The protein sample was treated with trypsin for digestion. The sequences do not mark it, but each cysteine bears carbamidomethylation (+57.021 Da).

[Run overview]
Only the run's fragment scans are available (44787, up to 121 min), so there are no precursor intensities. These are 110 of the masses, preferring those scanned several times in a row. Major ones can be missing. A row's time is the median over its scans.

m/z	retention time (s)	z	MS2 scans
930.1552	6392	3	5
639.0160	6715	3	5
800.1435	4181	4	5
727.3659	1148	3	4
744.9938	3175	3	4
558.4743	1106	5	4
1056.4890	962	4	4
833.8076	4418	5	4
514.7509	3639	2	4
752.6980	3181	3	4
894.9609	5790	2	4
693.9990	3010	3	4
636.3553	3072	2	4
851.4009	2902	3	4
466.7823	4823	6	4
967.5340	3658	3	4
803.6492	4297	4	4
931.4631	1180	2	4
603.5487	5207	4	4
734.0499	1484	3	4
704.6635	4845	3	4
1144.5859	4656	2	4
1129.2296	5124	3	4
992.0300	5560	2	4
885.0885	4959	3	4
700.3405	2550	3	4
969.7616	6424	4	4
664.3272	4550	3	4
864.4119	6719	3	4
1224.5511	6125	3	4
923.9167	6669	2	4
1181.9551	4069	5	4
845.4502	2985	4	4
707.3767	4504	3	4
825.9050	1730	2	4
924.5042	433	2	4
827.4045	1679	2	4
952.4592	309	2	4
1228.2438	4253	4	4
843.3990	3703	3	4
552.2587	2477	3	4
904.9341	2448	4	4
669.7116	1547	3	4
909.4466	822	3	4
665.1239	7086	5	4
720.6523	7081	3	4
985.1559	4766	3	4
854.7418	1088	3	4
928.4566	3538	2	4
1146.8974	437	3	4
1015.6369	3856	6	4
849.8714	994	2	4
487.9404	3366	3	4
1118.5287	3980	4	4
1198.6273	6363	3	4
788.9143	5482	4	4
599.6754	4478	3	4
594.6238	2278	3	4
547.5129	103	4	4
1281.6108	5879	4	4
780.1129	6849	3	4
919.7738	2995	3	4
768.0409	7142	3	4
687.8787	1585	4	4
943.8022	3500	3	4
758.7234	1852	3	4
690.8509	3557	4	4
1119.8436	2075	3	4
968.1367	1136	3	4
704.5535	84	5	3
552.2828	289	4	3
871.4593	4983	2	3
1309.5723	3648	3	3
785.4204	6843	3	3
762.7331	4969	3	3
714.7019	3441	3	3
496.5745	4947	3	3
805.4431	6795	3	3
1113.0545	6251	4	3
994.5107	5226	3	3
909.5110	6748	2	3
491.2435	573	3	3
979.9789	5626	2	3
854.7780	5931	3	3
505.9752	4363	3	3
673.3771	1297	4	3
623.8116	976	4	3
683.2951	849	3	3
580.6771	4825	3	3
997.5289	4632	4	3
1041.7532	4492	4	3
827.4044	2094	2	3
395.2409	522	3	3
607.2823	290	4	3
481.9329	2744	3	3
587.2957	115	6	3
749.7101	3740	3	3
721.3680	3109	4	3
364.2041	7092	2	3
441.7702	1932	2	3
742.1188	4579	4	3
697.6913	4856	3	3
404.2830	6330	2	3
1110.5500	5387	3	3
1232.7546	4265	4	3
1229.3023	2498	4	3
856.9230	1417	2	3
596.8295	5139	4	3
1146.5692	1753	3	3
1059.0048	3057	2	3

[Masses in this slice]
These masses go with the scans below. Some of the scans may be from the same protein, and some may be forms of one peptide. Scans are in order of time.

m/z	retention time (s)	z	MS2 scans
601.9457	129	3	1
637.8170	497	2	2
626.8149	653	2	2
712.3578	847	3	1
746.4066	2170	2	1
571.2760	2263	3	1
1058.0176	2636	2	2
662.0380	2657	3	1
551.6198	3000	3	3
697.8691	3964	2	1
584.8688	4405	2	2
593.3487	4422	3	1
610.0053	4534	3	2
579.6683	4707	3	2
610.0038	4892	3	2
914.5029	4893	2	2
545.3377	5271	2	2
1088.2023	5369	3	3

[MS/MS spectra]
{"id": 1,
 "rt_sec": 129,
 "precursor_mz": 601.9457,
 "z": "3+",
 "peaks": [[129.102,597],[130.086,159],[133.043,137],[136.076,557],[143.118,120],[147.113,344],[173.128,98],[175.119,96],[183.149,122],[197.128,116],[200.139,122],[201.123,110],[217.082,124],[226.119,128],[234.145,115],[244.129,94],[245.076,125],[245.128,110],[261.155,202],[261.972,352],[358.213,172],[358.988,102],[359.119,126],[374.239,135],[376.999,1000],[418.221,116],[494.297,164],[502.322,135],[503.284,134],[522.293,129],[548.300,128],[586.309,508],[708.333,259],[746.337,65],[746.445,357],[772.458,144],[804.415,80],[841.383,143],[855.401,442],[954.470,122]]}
Best match: DENLGSYAVFCNSLSK
Confidence: confident, 99%
Protein: 2,3,4,5-tetrahydropyridine-2,6-carboxylate N-succinyltransferase (F7218_07465, A0A1Q2QF66)
Peak identities: 147.11: y1 +K, 234.15: y2 +S, 548.30: y5 +NSL, 708.33: y6 +C, 855.40: y7 +F, 954.47: y8 +V, 245.08: b2 +DE, 359.12: b3 +N, 129.10: y1-H2O, 130.09: y1-NH3, 217.08: a2, 133.04: imm. C(cam), 136.08: imm. Y

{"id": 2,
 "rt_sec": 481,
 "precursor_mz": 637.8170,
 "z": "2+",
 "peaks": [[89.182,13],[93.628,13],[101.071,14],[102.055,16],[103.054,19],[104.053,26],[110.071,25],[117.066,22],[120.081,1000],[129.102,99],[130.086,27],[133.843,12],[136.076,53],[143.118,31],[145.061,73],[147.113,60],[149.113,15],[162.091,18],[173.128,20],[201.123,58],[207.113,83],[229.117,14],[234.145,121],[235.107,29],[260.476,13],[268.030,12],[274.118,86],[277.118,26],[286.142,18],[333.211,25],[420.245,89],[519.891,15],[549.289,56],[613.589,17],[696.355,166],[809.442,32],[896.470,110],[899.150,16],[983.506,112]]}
Best match: GSFSSLFESVSK
Confidence: confident, 99%
Protein: DNA 3'-5' helicase (F7218_02680, A0A7K1NZC2)
Peak identities: 147.11: y1 +K, 234.15: y2 +S, 333.21: y3 +V, 420.25: y4 +S, 549.29: y5 +E, 696.36: y6 +F, 809.44: y7 +L, 896.47: y8 +S, 983.51: y9 +S, 145.06: b2 +GS, 129.10: y1-H2O, 130.09: y1-NH3, 274.12: b3-H2O, 117.07: a2, 173.13: int(SL-CO), 201.12: int(SL), 207.11: int(SF-CO), 235.11: int(SF), 277.12: int(FE), 102.06: imm. E, 120.08: imm. F

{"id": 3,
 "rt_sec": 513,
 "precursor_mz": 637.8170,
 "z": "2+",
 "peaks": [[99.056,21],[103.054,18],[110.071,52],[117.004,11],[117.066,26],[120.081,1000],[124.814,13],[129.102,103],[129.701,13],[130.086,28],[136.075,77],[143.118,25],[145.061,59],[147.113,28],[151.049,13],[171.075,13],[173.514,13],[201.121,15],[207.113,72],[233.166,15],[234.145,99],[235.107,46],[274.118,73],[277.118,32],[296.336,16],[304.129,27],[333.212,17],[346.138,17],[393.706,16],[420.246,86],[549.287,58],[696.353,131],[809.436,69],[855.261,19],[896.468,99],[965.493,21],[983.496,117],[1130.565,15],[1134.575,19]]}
Same precursor as scan 2. The peaks in common include that scan's y2, y3, y4, y5, y6, y7, y8 and y9.
Best match: GSFSSLFESVSK
Confidence: confident, 99%
Protein: DNA 3'-5' helicase (F7218_02680, A0A7K1NZC2)
Peak identities: 147.11: y1 +K, 234.15: y2 +S, 333.21: y3 +V, 420.25: y4 +S, 549.29: y5 +E, 696.35: y6 +F, 809.44: y7 +L, 896.47: y8 +S, 983.50: y9 +S, 1130.57: y10 +F, 145.06: b2 +GS, 129.10: y1-H2O, 130.09: y1-NH3, 965.49: y9-H2O, 274.12: b3-H2O, 117.07: a2, 201.12: int(SL), 207.11: int(SF-CO), 235.11: int(SF), 277.12: int(FE), 120.08: imm. F

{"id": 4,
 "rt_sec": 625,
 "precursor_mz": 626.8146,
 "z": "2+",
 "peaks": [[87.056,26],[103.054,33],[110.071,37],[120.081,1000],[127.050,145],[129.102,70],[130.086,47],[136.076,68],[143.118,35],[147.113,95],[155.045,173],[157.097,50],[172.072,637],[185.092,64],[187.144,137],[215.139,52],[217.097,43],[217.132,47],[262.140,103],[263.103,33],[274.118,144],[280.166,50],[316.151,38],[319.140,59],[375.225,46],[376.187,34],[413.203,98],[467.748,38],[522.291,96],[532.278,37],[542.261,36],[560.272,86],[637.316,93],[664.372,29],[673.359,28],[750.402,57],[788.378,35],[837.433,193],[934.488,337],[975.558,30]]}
Best match: GNFPSIDFIDK
Confidence: confident, 99%
Protein: 2,3,4,5-tetrahydropyridine-2,6-carboxylate N-succinyltransferase (F7218_07465, A0A1Q2QF66)
Peak identities: 147.11: y1 +K, 262.14: y2 +D, 375.23: y3 +I, 522.29: y4 +F, 637.32: y5 +D, 750.40: y6 +I, 837.43: y7 +S, 934.49: y8 +P, 467.75: y8++, 172.07: b2 +GN, 319.14: b3 +F, 129.10: y1-H2O, 130.09: y1-NH3, 532.28: y9-H2O++, 155.05: b2-NH3, 157.10: int(PS-CO), 185.09: int(PS), 263.10: int(DF), 316.15: int(SID), 376.19: int(IDF), 413.20: int(PSID), 560.27: int(PSIDF), 673.36: int(PSIDFI), 87.06: imm. N, 120.08: imm. F

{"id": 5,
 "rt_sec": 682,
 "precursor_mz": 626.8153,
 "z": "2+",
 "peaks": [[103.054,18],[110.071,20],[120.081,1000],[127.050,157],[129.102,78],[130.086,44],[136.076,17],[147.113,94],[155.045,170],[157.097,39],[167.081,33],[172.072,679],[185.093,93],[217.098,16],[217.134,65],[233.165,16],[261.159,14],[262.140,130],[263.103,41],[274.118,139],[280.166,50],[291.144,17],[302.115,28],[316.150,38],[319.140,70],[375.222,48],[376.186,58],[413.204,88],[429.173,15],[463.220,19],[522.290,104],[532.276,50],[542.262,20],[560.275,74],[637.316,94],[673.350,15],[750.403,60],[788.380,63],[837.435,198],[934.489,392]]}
Same precursor as scan 4. Shared peaks include scan 4's y1, y2, y3, y4, y5, y6, y7 and y8.
Best match: GNFPSIDFIDK
Confidence: confident, 99%
Protein: 2,3,4,5-tetrahydropyridine-2,6-carboxylate N-succinyltransferase (F7218_07465, A0A1Q2QF66)
Peak identities: 147.11: y1 +K, 262.14: y2 +D, 375.22: y3 +I, 522.29: y4 +F, 637.32: y5 +D, 750.40: y6 +I, 837.44: y7 +S, 934.49: y8 +P, 172.07: b2 +GN, 319.14: b3 +F, 129.10: y1-H2O, 130.09: y1-NH3, 532.28: y9-H2O++, 155.05: b2-NH3, 302.12: b3-NH3, 291.14: a3, 157.10: int(PS-CO), 167.08: int(PS-H2O), 185.09: int(PS), 233.17: int(FI-CO), 261.16: int(FI), 263.10: int(DF), 316.15: int(SID), 376.19: int(IDF), 413.20: int(PSID), 463.22: int(SIDF), 560.28: int(PSIDF), 120.08: imm. F

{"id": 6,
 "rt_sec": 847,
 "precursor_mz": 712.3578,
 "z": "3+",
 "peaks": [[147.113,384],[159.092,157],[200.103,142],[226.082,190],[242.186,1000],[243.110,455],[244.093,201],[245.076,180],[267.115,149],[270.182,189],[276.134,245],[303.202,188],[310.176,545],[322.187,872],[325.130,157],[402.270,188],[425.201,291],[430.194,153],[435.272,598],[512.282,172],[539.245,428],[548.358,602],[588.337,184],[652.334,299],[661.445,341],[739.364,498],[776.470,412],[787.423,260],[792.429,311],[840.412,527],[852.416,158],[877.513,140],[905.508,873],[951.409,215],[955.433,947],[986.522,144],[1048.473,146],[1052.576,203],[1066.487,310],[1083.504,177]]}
Best match: IAHILIDEFQDTSLNDYK
Confidence: confident, 99%
Protein: DNA 3'-5' helicase (F7218_02680, A0A7K1NZC2)
Peak identities: 147.11: y1 +K, 310.18: y2 +Y, 425.20: y3 +D, 539.25: y4 +N, 652.33: y5 +L, 739.36: y6 +S, 840.41: y7 +T, 955.43: y8 +D, 1083.50: y9 +Q, 322.19: b3 +IAH, 435.27: b4 +I, 548.36: b5 +L, 661.45: b6 +I, 776.47: b7 +D, 905.51: b8 +E, 1052.58: b9 +F, 1066.49: y9-NH3, 877.51: a8, 244.09: int(QD), 245.08: int(DE), 276.13: int(FQ), 430.19: int(SLND)

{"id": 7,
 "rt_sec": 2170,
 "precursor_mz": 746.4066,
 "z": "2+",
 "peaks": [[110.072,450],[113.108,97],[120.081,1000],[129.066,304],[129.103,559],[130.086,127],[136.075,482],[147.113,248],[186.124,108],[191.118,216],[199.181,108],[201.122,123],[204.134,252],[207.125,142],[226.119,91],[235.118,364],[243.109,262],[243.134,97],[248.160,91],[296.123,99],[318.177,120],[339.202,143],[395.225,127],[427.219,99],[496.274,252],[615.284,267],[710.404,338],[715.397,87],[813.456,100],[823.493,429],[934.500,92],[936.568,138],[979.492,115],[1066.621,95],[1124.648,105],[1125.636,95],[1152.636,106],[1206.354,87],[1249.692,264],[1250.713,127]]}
Best match: GANPSEILTLTFTK
Confidence: confident, 99%
Protein: DNA 3'-5' helicase (F7218_02680, A0A7K1NZC2)
Peak identities: 147.11: y1 +K, 248.16: y2 +T, 395.23: y3 +F, 496.27: y4 +T, 710.40: y6 +TL, 823.49: y7 +L, 936.57: y8 +I, 1152.64: y10 +SE, 1249.69: y11 +P, 129.07: b2 +GA, 243.11: b3 +N, 129.10: y1-H2O, 130.09: y1-NH3, 979.49: b10-NH3, 243.13: int(EI), 427.22: int(PSEI), 120.08: imm. F

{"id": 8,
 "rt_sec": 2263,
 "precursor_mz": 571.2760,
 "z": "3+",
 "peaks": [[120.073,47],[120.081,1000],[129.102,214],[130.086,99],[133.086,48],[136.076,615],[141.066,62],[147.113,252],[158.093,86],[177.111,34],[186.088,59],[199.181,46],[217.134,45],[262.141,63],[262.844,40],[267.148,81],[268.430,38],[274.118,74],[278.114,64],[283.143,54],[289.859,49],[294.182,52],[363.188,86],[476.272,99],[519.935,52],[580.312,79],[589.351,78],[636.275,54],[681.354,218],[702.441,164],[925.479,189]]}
Best match: GSFFYNAPFTTANFK
Confidence: probable, 90%
Protein: a variant or close relative of Outer membrane protein assembly factor BamA (bamA, O25369)
Peak identities: 147.11: y1 +K, 294.18: y2 +F, 580.31: y5 +TAN, 681.35: y6 +T, 925.48: y8 +PF, 129.10: y1-H2O, 130.09: y1-NH3, 274.12: b3-H2O, 158.09: int(NA-CO), 186.09: int(NA), 278.11: int(YN), 283.14: int(NAP), 120.08: imm. F, 136.08: imm. Y

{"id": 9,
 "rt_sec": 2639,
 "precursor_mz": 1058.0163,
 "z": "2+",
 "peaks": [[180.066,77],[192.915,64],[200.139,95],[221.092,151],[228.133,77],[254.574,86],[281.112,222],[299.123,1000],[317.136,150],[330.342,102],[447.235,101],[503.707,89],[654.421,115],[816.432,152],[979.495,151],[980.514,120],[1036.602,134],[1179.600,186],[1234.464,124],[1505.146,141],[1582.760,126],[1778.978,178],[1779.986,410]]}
Best match: NLFGTGQSMSLYANIATGGGR
Confidence: probable, 90%
Protein: Outer membrane protein assembly factor BamA (bamA, O25369)
Peak identities: 447.24: y5, 816.43: y9, 979.50: y10 +Y, 1179.60: y12 +SL, 1582.76: y16, 228.13: b2 +NL, 200.14: a2

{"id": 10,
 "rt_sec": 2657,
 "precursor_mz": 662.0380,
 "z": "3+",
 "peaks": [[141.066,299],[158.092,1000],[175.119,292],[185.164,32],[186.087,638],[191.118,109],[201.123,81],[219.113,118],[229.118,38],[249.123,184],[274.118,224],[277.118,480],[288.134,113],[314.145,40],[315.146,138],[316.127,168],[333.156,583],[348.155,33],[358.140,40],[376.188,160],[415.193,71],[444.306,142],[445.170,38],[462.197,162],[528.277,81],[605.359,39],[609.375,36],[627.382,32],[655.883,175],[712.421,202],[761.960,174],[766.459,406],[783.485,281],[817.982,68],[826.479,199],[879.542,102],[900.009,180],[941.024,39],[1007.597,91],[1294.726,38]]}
Best match: NAFEVLTNAQIPLELRR
Confidence: confident, 99%
Protein: LapA family protein (AM496_05400, A0ABD4B5L0)
Peak identities: 175.12: y1 +R, 444.31: y3 +LR, 783.49: y6 +PLE, 605.36: y10++, 655.88: y11++ +T, 712.42: y12++ +L, 761.96: y13++ +V, 826.48: y14++ +E, 900.01: y15++ +F, 186.09: b2 +NA, 333.16: b3 +F, 462.20: b4 +E, 766.46: y6-NH3, 879.54: y7-NH3, 1007.60: y8-NH3, 315.15: b3-H2O, 316.13: b3-NH3, 445.17: b4-NH3, 158.09: a2, 191.12: int(AF-CO), 201.12: int(EV-CO), 219.11: int(AF), 229.12: int(EV), 249.12: int(FE-CO), 277.12: int(FE), 314.15: int(NAQ), 348.16: int(AFE), 376.19: int(FEV), 415.19: int(TNAQ), 609.38: int(PLELR)

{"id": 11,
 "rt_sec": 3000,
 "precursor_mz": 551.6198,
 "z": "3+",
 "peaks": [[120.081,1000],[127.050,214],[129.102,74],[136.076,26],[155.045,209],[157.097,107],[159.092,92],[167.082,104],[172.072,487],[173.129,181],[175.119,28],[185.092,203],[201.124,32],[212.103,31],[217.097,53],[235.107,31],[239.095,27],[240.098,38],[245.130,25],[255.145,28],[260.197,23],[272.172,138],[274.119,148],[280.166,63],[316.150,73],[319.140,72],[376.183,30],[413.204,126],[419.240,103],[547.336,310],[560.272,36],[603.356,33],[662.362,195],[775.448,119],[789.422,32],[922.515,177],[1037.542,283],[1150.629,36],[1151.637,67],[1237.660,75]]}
Against scan 5, this peptide measures about 400.22 Da heavier. The peaks in common include that scan's b2 and b3. Shifted by that mass: that scan's y1 to 547.34 (y4 here), y2 to 662.36 (y5 here), y3 to 775.45 (y6 here), y4 to 922.52 (y7 here), y5 to 1037.54 (y8 here).
Best match: GNFPSIDFIDKFPR
Confidence: confident, 99%
Protein: 2,3,4,5-tetrahydropyridine-2,6-carboxylate N-succinyltransferase (F7218_07465, A0A1Q2QF66)
Peak identities: 175.12: y1 +R, 272.17: y2 +P, 419.24: y3 +F, 547.34: y4 +K, 662.36: y5 +D, 775.45: y6 +I, 922.52: y7 +F, 1037.54: y8 +D, 1150.63: y9 +I, 1237.66: y10 +S, 172.07: b2 +GN, 319.14: b3 +F, 255.15: y2-NH3, 155.05: b2-NH3, 157.10: int(PS-CO), 167.08: int(PS-H2O), 173.13: int(SI-CO), 185.09: int(PS), 201.12: int(SI), 245.13: int(FP), 316.15: int(SID), 413.20: int(PSID), 560.27: int(PSIDF), 120.08: imm. F

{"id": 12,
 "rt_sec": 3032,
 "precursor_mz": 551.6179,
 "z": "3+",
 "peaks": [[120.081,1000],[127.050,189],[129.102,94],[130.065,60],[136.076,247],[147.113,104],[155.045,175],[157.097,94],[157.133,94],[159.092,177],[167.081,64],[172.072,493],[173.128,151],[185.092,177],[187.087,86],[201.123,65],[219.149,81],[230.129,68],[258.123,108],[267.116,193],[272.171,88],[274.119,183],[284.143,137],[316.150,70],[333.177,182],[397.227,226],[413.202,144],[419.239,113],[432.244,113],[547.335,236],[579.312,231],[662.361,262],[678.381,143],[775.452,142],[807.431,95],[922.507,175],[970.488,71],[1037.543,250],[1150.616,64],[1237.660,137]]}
The same precursor as scan 11. Recurring here: that scan's y3, y4, y5, y6, y7, y8, y9 and y10.
Best match: GNFPSIDFIDKFPR
Confidence: confident, 99%
Protein: 2,3,4,5-tetrahydropyridine-2,6-carboxylate N-succinyltransferase (F7218_07465, A0A1Q2QF66)
Peak identities: 272.17: y2 +PR, 419.24: y3 +F, 547.34: y4 +K, 662.36: y5 +D, 775.45: y6 +I, 922.51: y7 +F, 1037.54: y8 +D, 1150.62: y9 +I, 1237.66: y10 +S, 172.07: b2 +GN, 155.05: b2-NH3, 157.10: int(PS-CO), 167.08: int(PS-H2O), 173.13: int(SI-CO), 185.09: int(PS), 201.12: int(SI), 316.15: int(SID), 413.20: int(PSID), 120.08: imm. F

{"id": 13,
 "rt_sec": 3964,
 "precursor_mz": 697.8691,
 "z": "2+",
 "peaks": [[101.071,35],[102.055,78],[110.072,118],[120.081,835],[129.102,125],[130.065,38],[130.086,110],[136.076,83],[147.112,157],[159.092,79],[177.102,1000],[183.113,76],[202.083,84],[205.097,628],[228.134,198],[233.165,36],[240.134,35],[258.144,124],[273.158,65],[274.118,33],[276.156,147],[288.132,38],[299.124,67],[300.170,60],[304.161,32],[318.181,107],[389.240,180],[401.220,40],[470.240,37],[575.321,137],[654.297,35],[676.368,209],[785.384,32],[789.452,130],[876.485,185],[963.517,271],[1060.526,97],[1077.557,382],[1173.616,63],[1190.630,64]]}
Best match: GFLNSSLTWLEK
Confidence: confident, 99%
Protein: DNA 3'-5' helicase (F7218_02680, A0A7K1NZC2)
Peak identities: 147.11: y1 +K, 276.16: y2 +E, 389.24: y3 +L, 575.32: y4 +W, 676.37: y5 +T, 789.45: y6 +L, 876.49: y7 +S, 963.52: y8 +S, 1077.56: y9 +N, 205.10: b2 +GF, 318.18: b3 +L, 129.10: y1-H2O, 130.09: y1-NH3, 258.14: y2-H2O, 1060.53: y9-NH3, 1173.62: y10-NH3, 300.17: b3-H2O, 177.10: a2, 202.08: int(NS), 228.13: int(LN), 288.13: int(TW), 401.22: int(LTW), 102.06: imm. E, 120.08: imm. F, 159.09: imm. W

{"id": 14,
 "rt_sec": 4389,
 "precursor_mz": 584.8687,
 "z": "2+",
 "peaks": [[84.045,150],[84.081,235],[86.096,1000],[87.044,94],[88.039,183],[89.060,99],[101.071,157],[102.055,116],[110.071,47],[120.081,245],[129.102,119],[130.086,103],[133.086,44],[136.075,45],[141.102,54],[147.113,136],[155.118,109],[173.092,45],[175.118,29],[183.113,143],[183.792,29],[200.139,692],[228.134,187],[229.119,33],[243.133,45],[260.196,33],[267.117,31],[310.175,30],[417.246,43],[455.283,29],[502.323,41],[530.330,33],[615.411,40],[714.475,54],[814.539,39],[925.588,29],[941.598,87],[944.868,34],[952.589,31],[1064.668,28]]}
Best match: NIQVVLELLK
Confidence: confident, 99%
Protein: 2,3,4,5-tetrahydropyridine-2,6-carboxylate N-succinyltransferase (F7218_07465, A0A1Q2QF66)
Peak identities: 147.11: y1 +K, 260.20: y2 +L, 502.32: y4 +EL, 615.41: y5 +L, 714.48: y6 +V, 941.60: y8 +QV, 228.13: b2 +NI, 129.10: y1-H2O, 130.09: y1-NH3, 200.14: a2, 243.13: int(LE), 455.28: int(VLEL), 84.05: imm. E-H2O, 84.08: imm. K-NH3, 86.10: imm. L/I, 101.07: imm. Q, 102.06: imm. E

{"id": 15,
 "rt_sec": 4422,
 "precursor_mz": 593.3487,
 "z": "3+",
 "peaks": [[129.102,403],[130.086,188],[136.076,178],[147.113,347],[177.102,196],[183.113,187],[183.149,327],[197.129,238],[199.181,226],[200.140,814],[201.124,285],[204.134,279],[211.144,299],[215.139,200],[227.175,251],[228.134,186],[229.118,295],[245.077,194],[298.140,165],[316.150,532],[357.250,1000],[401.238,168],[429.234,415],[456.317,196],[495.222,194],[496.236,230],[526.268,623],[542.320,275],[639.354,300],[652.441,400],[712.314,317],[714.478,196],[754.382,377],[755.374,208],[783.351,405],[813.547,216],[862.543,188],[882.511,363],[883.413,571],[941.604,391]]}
Best match: ISDILIEIDNPVVPLK
Confidence: confident, 99%
Protein: Outer membrane protein assembly factor BamA (bamA, O25369)
Peak identities: 147.11: y1 +K, 357.25: y3 +PL, 456.32: y4 +V, 652.44: y6 +PV, 201.12: b2 +IS, 316.15: b3 +D, 429.23: b4 +I, 542.32: b5 +L, 129.10: y1-H2O, 130.09: y1-NH3, 183.11: b2-H2O, 298.14: b3-H2O, 401.24: a4

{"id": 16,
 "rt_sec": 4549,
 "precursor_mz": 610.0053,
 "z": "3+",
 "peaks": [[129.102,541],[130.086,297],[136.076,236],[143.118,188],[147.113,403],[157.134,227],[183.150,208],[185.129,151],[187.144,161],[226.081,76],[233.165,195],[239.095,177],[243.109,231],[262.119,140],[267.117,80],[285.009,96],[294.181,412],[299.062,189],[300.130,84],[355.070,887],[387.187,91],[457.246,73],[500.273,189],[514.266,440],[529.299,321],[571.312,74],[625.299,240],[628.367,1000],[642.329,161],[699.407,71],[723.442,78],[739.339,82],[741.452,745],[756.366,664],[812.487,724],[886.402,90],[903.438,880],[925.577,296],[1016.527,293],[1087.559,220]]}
Best match: KIDTAVLALFNQGYFK
Confidence: confident, 99%
Protein: Outer membrane protein assembly factor BamA (bamA, O25369)
Peak identities: 147.11: y1 +K, 294.18: y2 +F, 457.25: y3 +Y, 514.27: y4 +G, 642.33: y5 +Q, 756.37: y6 +N, 903.44: y7 +F, 1016.53: y8 +L, 1087.56: y9 +A, 529.30: b5, 628.37: b6 +V, 741.45: b7 +L, 812.49: b8 +A, 925.58: b9 +L, 129.10: y1-H2O, 130.09: y1-NH3, 625.30: y5-NH3, 739.34: y6-NH3, 886.40: y7-NH3, 723.44: b7-H2O, 157.13: int(LA-CO), 185.13: int(LA), 243.11: int(NQ), 262.12: int(FN), 300.13: int(NQG), 387.19: int(DTAV), 136.08: imm. Y

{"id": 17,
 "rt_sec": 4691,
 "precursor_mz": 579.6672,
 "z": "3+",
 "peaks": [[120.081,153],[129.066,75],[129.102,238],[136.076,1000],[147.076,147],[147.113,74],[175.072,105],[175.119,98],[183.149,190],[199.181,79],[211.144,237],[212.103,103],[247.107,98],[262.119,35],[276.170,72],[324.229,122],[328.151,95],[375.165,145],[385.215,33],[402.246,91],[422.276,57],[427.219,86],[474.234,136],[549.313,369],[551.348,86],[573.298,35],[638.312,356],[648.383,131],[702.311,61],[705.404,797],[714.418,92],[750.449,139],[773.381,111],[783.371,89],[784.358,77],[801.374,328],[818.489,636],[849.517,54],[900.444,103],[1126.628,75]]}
Best match: SSPLIINYVNTIFKK
Confidence: confident, 99%
Protein: DNA 3'-5' helicase (F7218_02680, A0A7K1NZC2)
Peak identities: 147.11: y1 +K, 422.28: y3 +FK, 750.45: y6 +NTI, 849.52: y7 +V, 1126.63: y9 +NY, 175.07: b2 +SS, 385.22: b4 +PL, 129.10: y1-H2O, 147.08: a2, 324.23: int(PLI), 714.42: int(PLIINY), 120.08: imm. F, 136.08: imm. Y

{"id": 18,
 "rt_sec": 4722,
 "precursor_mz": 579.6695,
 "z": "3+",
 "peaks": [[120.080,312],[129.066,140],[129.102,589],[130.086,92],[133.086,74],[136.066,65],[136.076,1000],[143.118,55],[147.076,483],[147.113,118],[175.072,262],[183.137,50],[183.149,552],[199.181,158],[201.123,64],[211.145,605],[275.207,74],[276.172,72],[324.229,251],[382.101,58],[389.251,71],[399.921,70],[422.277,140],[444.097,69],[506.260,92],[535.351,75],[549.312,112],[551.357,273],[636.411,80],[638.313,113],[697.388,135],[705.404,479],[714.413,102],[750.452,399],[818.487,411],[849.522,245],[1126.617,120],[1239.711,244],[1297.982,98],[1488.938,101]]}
The same precursor as scan 17. Recurring here: that scan's b2, y1, y3, y6, y7 and y9.
Best match: SSPLIINYVNTIFKK
Confidence: confident, 99%
Protein: DNA 3'-5' helicase (F7218_02680, A0A7K1NZC2)
Peak identities: 147.11: y1 +K, 275.21: y2 +K, 422.28: y3 +F, 636.41: y5 +TI, 750.45: y6 +N, 849.52: y7 +V, 1126.62: y9 +NY, 1239.71: y10 +I, 175.07: b2 +SS, 129.10: y1-H2O, 130.09: y1-NH3, 147.08: a2, 183.15: int(PL-CO), 211.15: int(PL), 276.17: int(FK), 324.23: int(PLI), 551.36: int(PLIIN), 120.08: imm. F, 136.08: imm. Y

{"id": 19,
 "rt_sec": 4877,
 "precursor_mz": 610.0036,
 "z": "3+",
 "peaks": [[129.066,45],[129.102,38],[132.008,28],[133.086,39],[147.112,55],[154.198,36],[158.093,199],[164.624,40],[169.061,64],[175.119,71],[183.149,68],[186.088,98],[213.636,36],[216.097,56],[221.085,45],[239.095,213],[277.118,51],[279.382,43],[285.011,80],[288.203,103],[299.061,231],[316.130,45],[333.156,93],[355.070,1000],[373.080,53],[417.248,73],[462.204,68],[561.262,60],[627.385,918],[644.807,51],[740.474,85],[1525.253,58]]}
Relative to scan 10, the neutral mass is about 156.10 Da lighter. Recurring here: scan 10's b2, b3, b4 and y1. Moved by the same mass: that scan's y3 to 288.20 (y2 here), y6 to 627.39 (y5 here).
Best match: NAFEVLTNAQIPLELR
Confidence: confident, 99%
Protein: LapA family protein (AM496_05400, A0ABD4B5L0)
Peak identities: 175.12: y1 +R, 288.20: y2 +L, 417.25: y3 +E, 627.39: y5 +PL, 740.47: y6 +I, 186.09: b2 +NA, 333.16: b3 +F, 462.20: b4 +E, 561.26: b5 +V, 169.06: b2-NH3, 316.13: b3-NH3, 158.09: a2, 216.10: int(TN), 277.12: int(FE)

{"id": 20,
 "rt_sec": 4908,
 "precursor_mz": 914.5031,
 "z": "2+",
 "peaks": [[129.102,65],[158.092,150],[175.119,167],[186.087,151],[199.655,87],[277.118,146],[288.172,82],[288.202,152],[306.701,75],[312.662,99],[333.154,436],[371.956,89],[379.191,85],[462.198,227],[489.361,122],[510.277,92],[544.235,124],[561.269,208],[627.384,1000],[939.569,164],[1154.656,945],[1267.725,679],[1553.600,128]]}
Same neutral mass as scan 19, at another charge. Shared peaks include that scan's b2, b3, b4, b5, y1, y2 and y5.
Best match: NAFEVLTNAQIPLELR
Confidence: confident, 99%
Protein: LapA family protein (AM496_05400, A0ABD4B5L0)
Peak identities: 175.12: y1 +R, 288.20: y2 +L, 627.38: y5 +PLE, 939.57: y8 +AQI, 1154.66: y10 +TN, 1267.73: y11 +L, 186.09: b2 +NA, 333.15: b3 +F, 462.20: b4 +E, 561.27: b5 +V, 544.24: b5-NH3, 158.09: a2, 277.12: int(FE)

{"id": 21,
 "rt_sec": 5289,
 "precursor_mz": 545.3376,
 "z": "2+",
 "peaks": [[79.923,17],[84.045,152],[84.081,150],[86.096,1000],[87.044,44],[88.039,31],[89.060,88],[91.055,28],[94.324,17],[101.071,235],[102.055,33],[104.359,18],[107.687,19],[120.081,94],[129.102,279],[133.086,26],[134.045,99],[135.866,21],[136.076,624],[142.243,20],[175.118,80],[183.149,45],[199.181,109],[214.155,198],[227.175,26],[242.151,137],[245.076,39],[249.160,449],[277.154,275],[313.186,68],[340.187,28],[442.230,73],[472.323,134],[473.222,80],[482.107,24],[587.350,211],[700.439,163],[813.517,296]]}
Best match: YLLIDLIAR
Confidence: confident, 99%
Protein: Outer membrane protein assembly factor BamA (bamA, O25369)
Peak identities: 175.12: y1 +R, 472.32: y4 +LIA, 587.35: y5 +D, 700.44: y6 +I, 813.52: y7 +L, 277.15: b2 +YL, 249.16: a2, 199.18: int(LL-CO), 227.18: int(LL), 86.10: imm. L/I, 88.04: imm. D, 136.08: imm. Y

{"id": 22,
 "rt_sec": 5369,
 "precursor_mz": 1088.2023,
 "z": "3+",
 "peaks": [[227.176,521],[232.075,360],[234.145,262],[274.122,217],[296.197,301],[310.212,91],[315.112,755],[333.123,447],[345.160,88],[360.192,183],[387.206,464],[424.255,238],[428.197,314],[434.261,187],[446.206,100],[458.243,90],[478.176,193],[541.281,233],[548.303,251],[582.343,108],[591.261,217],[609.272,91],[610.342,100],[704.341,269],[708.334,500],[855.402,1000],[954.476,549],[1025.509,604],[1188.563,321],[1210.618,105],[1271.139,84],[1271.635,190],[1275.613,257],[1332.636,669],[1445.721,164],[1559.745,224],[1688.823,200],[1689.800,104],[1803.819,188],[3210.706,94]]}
Against scan 1, the neutral mass is about 1458.77 Da heavier. Shared peaks include that scan's y2, y5, y6, y7 and y8.
Best match: ILCATYPVLNWKDENLGSYAVFCNSLSK
Confidence: confident, 99%
Protein: 2,3,4,5-tetrahydropyridine-2,6-carboxylate N-succinyltransferase (F7218_07465, A0A1Q2QF66)
Peak identities: 234.15: y2 +SK, 434.26: y4 +SL, 548.30: y5 +N, 708.33: y6 +C, 855.40: y7 +F, 954.48: y8 +V, 1025.51: y9 +A, 1188.56: y10 +Y, 1275.61: y11 +S, 1332.64: y12 +G, 1445.72: y13 +L, 1559.75: y14 +N, 1803.82: y16 +DE, 1271.14: y22++, 227.18: b2 +IL, 387.21: b3 +C, 458.24: b4 +A, 541.28: b5-H2O, 704.34: b6-H2O, 232.08: int(CA), 274.12: int(LC), 310.21: int(PVL), 315.11: int(CAT-H2O), 333.12: int(CAT), 345.16: int(LCA), 360.19: int(YPV), 424.26: int(PVLN), 446.21: int(LCAT), 1271.64: y22++ iso1

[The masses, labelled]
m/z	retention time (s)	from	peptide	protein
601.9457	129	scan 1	DENLGSYAVFCNSLSK	2,3,4,5-tetrahydropyridine-2,6-carboxylate N-succinyltransferase (A0A1Q2QF66)
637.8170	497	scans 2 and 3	GSFSSLFESVSK	DNA 3'-5' helicase (A0A7K1NZC2)
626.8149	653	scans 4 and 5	GNFPSIDFIDK	2,3,4,5-tetrahydropyridine-2,6-carboxylate N-succinyltransferase (A0A1Q2QF66)
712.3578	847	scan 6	IAHILIDEFQDTSLNDYK	DNA 3'-5' helicase (A0A7K1NZC2)
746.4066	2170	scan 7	GANPSEILTLTFTK	DNA 3'-5' helicase (A0A7K1NZC2)
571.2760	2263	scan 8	GSFFYNAPFTTANFK	a variant or close relative of bamA
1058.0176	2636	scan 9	NLFGTGQSMSLYANIATGGGR	bamA
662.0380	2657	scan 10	NAFEVLTNAQIPLELRR	LapA family protein (A0ABD4B5L0)
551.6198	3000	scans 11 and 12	GNFPSIDFIDKFPR	2,3,4,5-tetrahydropyridine-2,6-carboxylate N-succinyltransferase (A0A1Q2QF66)
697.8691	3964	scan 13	GFLNSSLTWLEK	DNA 3'-5' helicase (A0A7K1NZC2)
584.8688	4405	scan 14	NIQVVLELLK	2,3,4,5-tetrahydropyridine-2,6-carboxylate N-succinyltransferase (A0A1Q2QF66)
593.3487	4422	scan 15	ISDILIEIDNPVVPLK	bamA
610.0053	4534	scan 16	KIDTAVLALFNQGYFK	bamA
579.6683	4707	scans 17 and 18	SSPLIINYVNTIFKK	DNA 3'-5' helicase (A0A7K1NZC2)
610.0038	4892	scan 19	NAFEVLTNAQIPLELR	LapA family protein (A0ABD4B5L0)
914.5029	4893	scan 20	NAFEVLTNAQIPLELR	LapA family protein (A0ABD4B5L0)
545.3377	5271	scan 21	YLLIDLIAR	bamA
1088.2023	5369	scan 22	ILCATYPVLNWKDENLGSYAVFCNSLSK	2,3,4,5-tetrahydropyridine-2,6-carboxylate N-succinyltransferase (A0A1Q2QF66)

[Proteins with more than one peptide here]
- Scans 1, 4, 5, 11, 12, 14 and 22: 5 peptides of 2,3,4,5-tetrahydropyridine-2,6-carboxylate N-succinyltransferase (F7218_07465, A0A1Q2QF66). These scans cover residues 38-65, 108-117 and 203-216 of its 401 residues.
- Scans 2, 3, 6, 7, 13, 17 and 18: 5 peptides of DNA 3'-5' helicase (F7218_02680, A0A7K1NZC2). These scans cover residues 33-46, 244-255, 347-364, 401-412 and 425-439 of its 949 residues.
- Scans 8, 9, 15, 16 and 21: 5 peptides of Outer membrane protein assembly factor BamA (bamA, O25369) or of its close relatives.
- Scans 10, 19 and 20: 2 peptides of LapA family protein (AM496_05400, A0ABD4B5L0). These scans cover residues 175-191 of its 337 residues.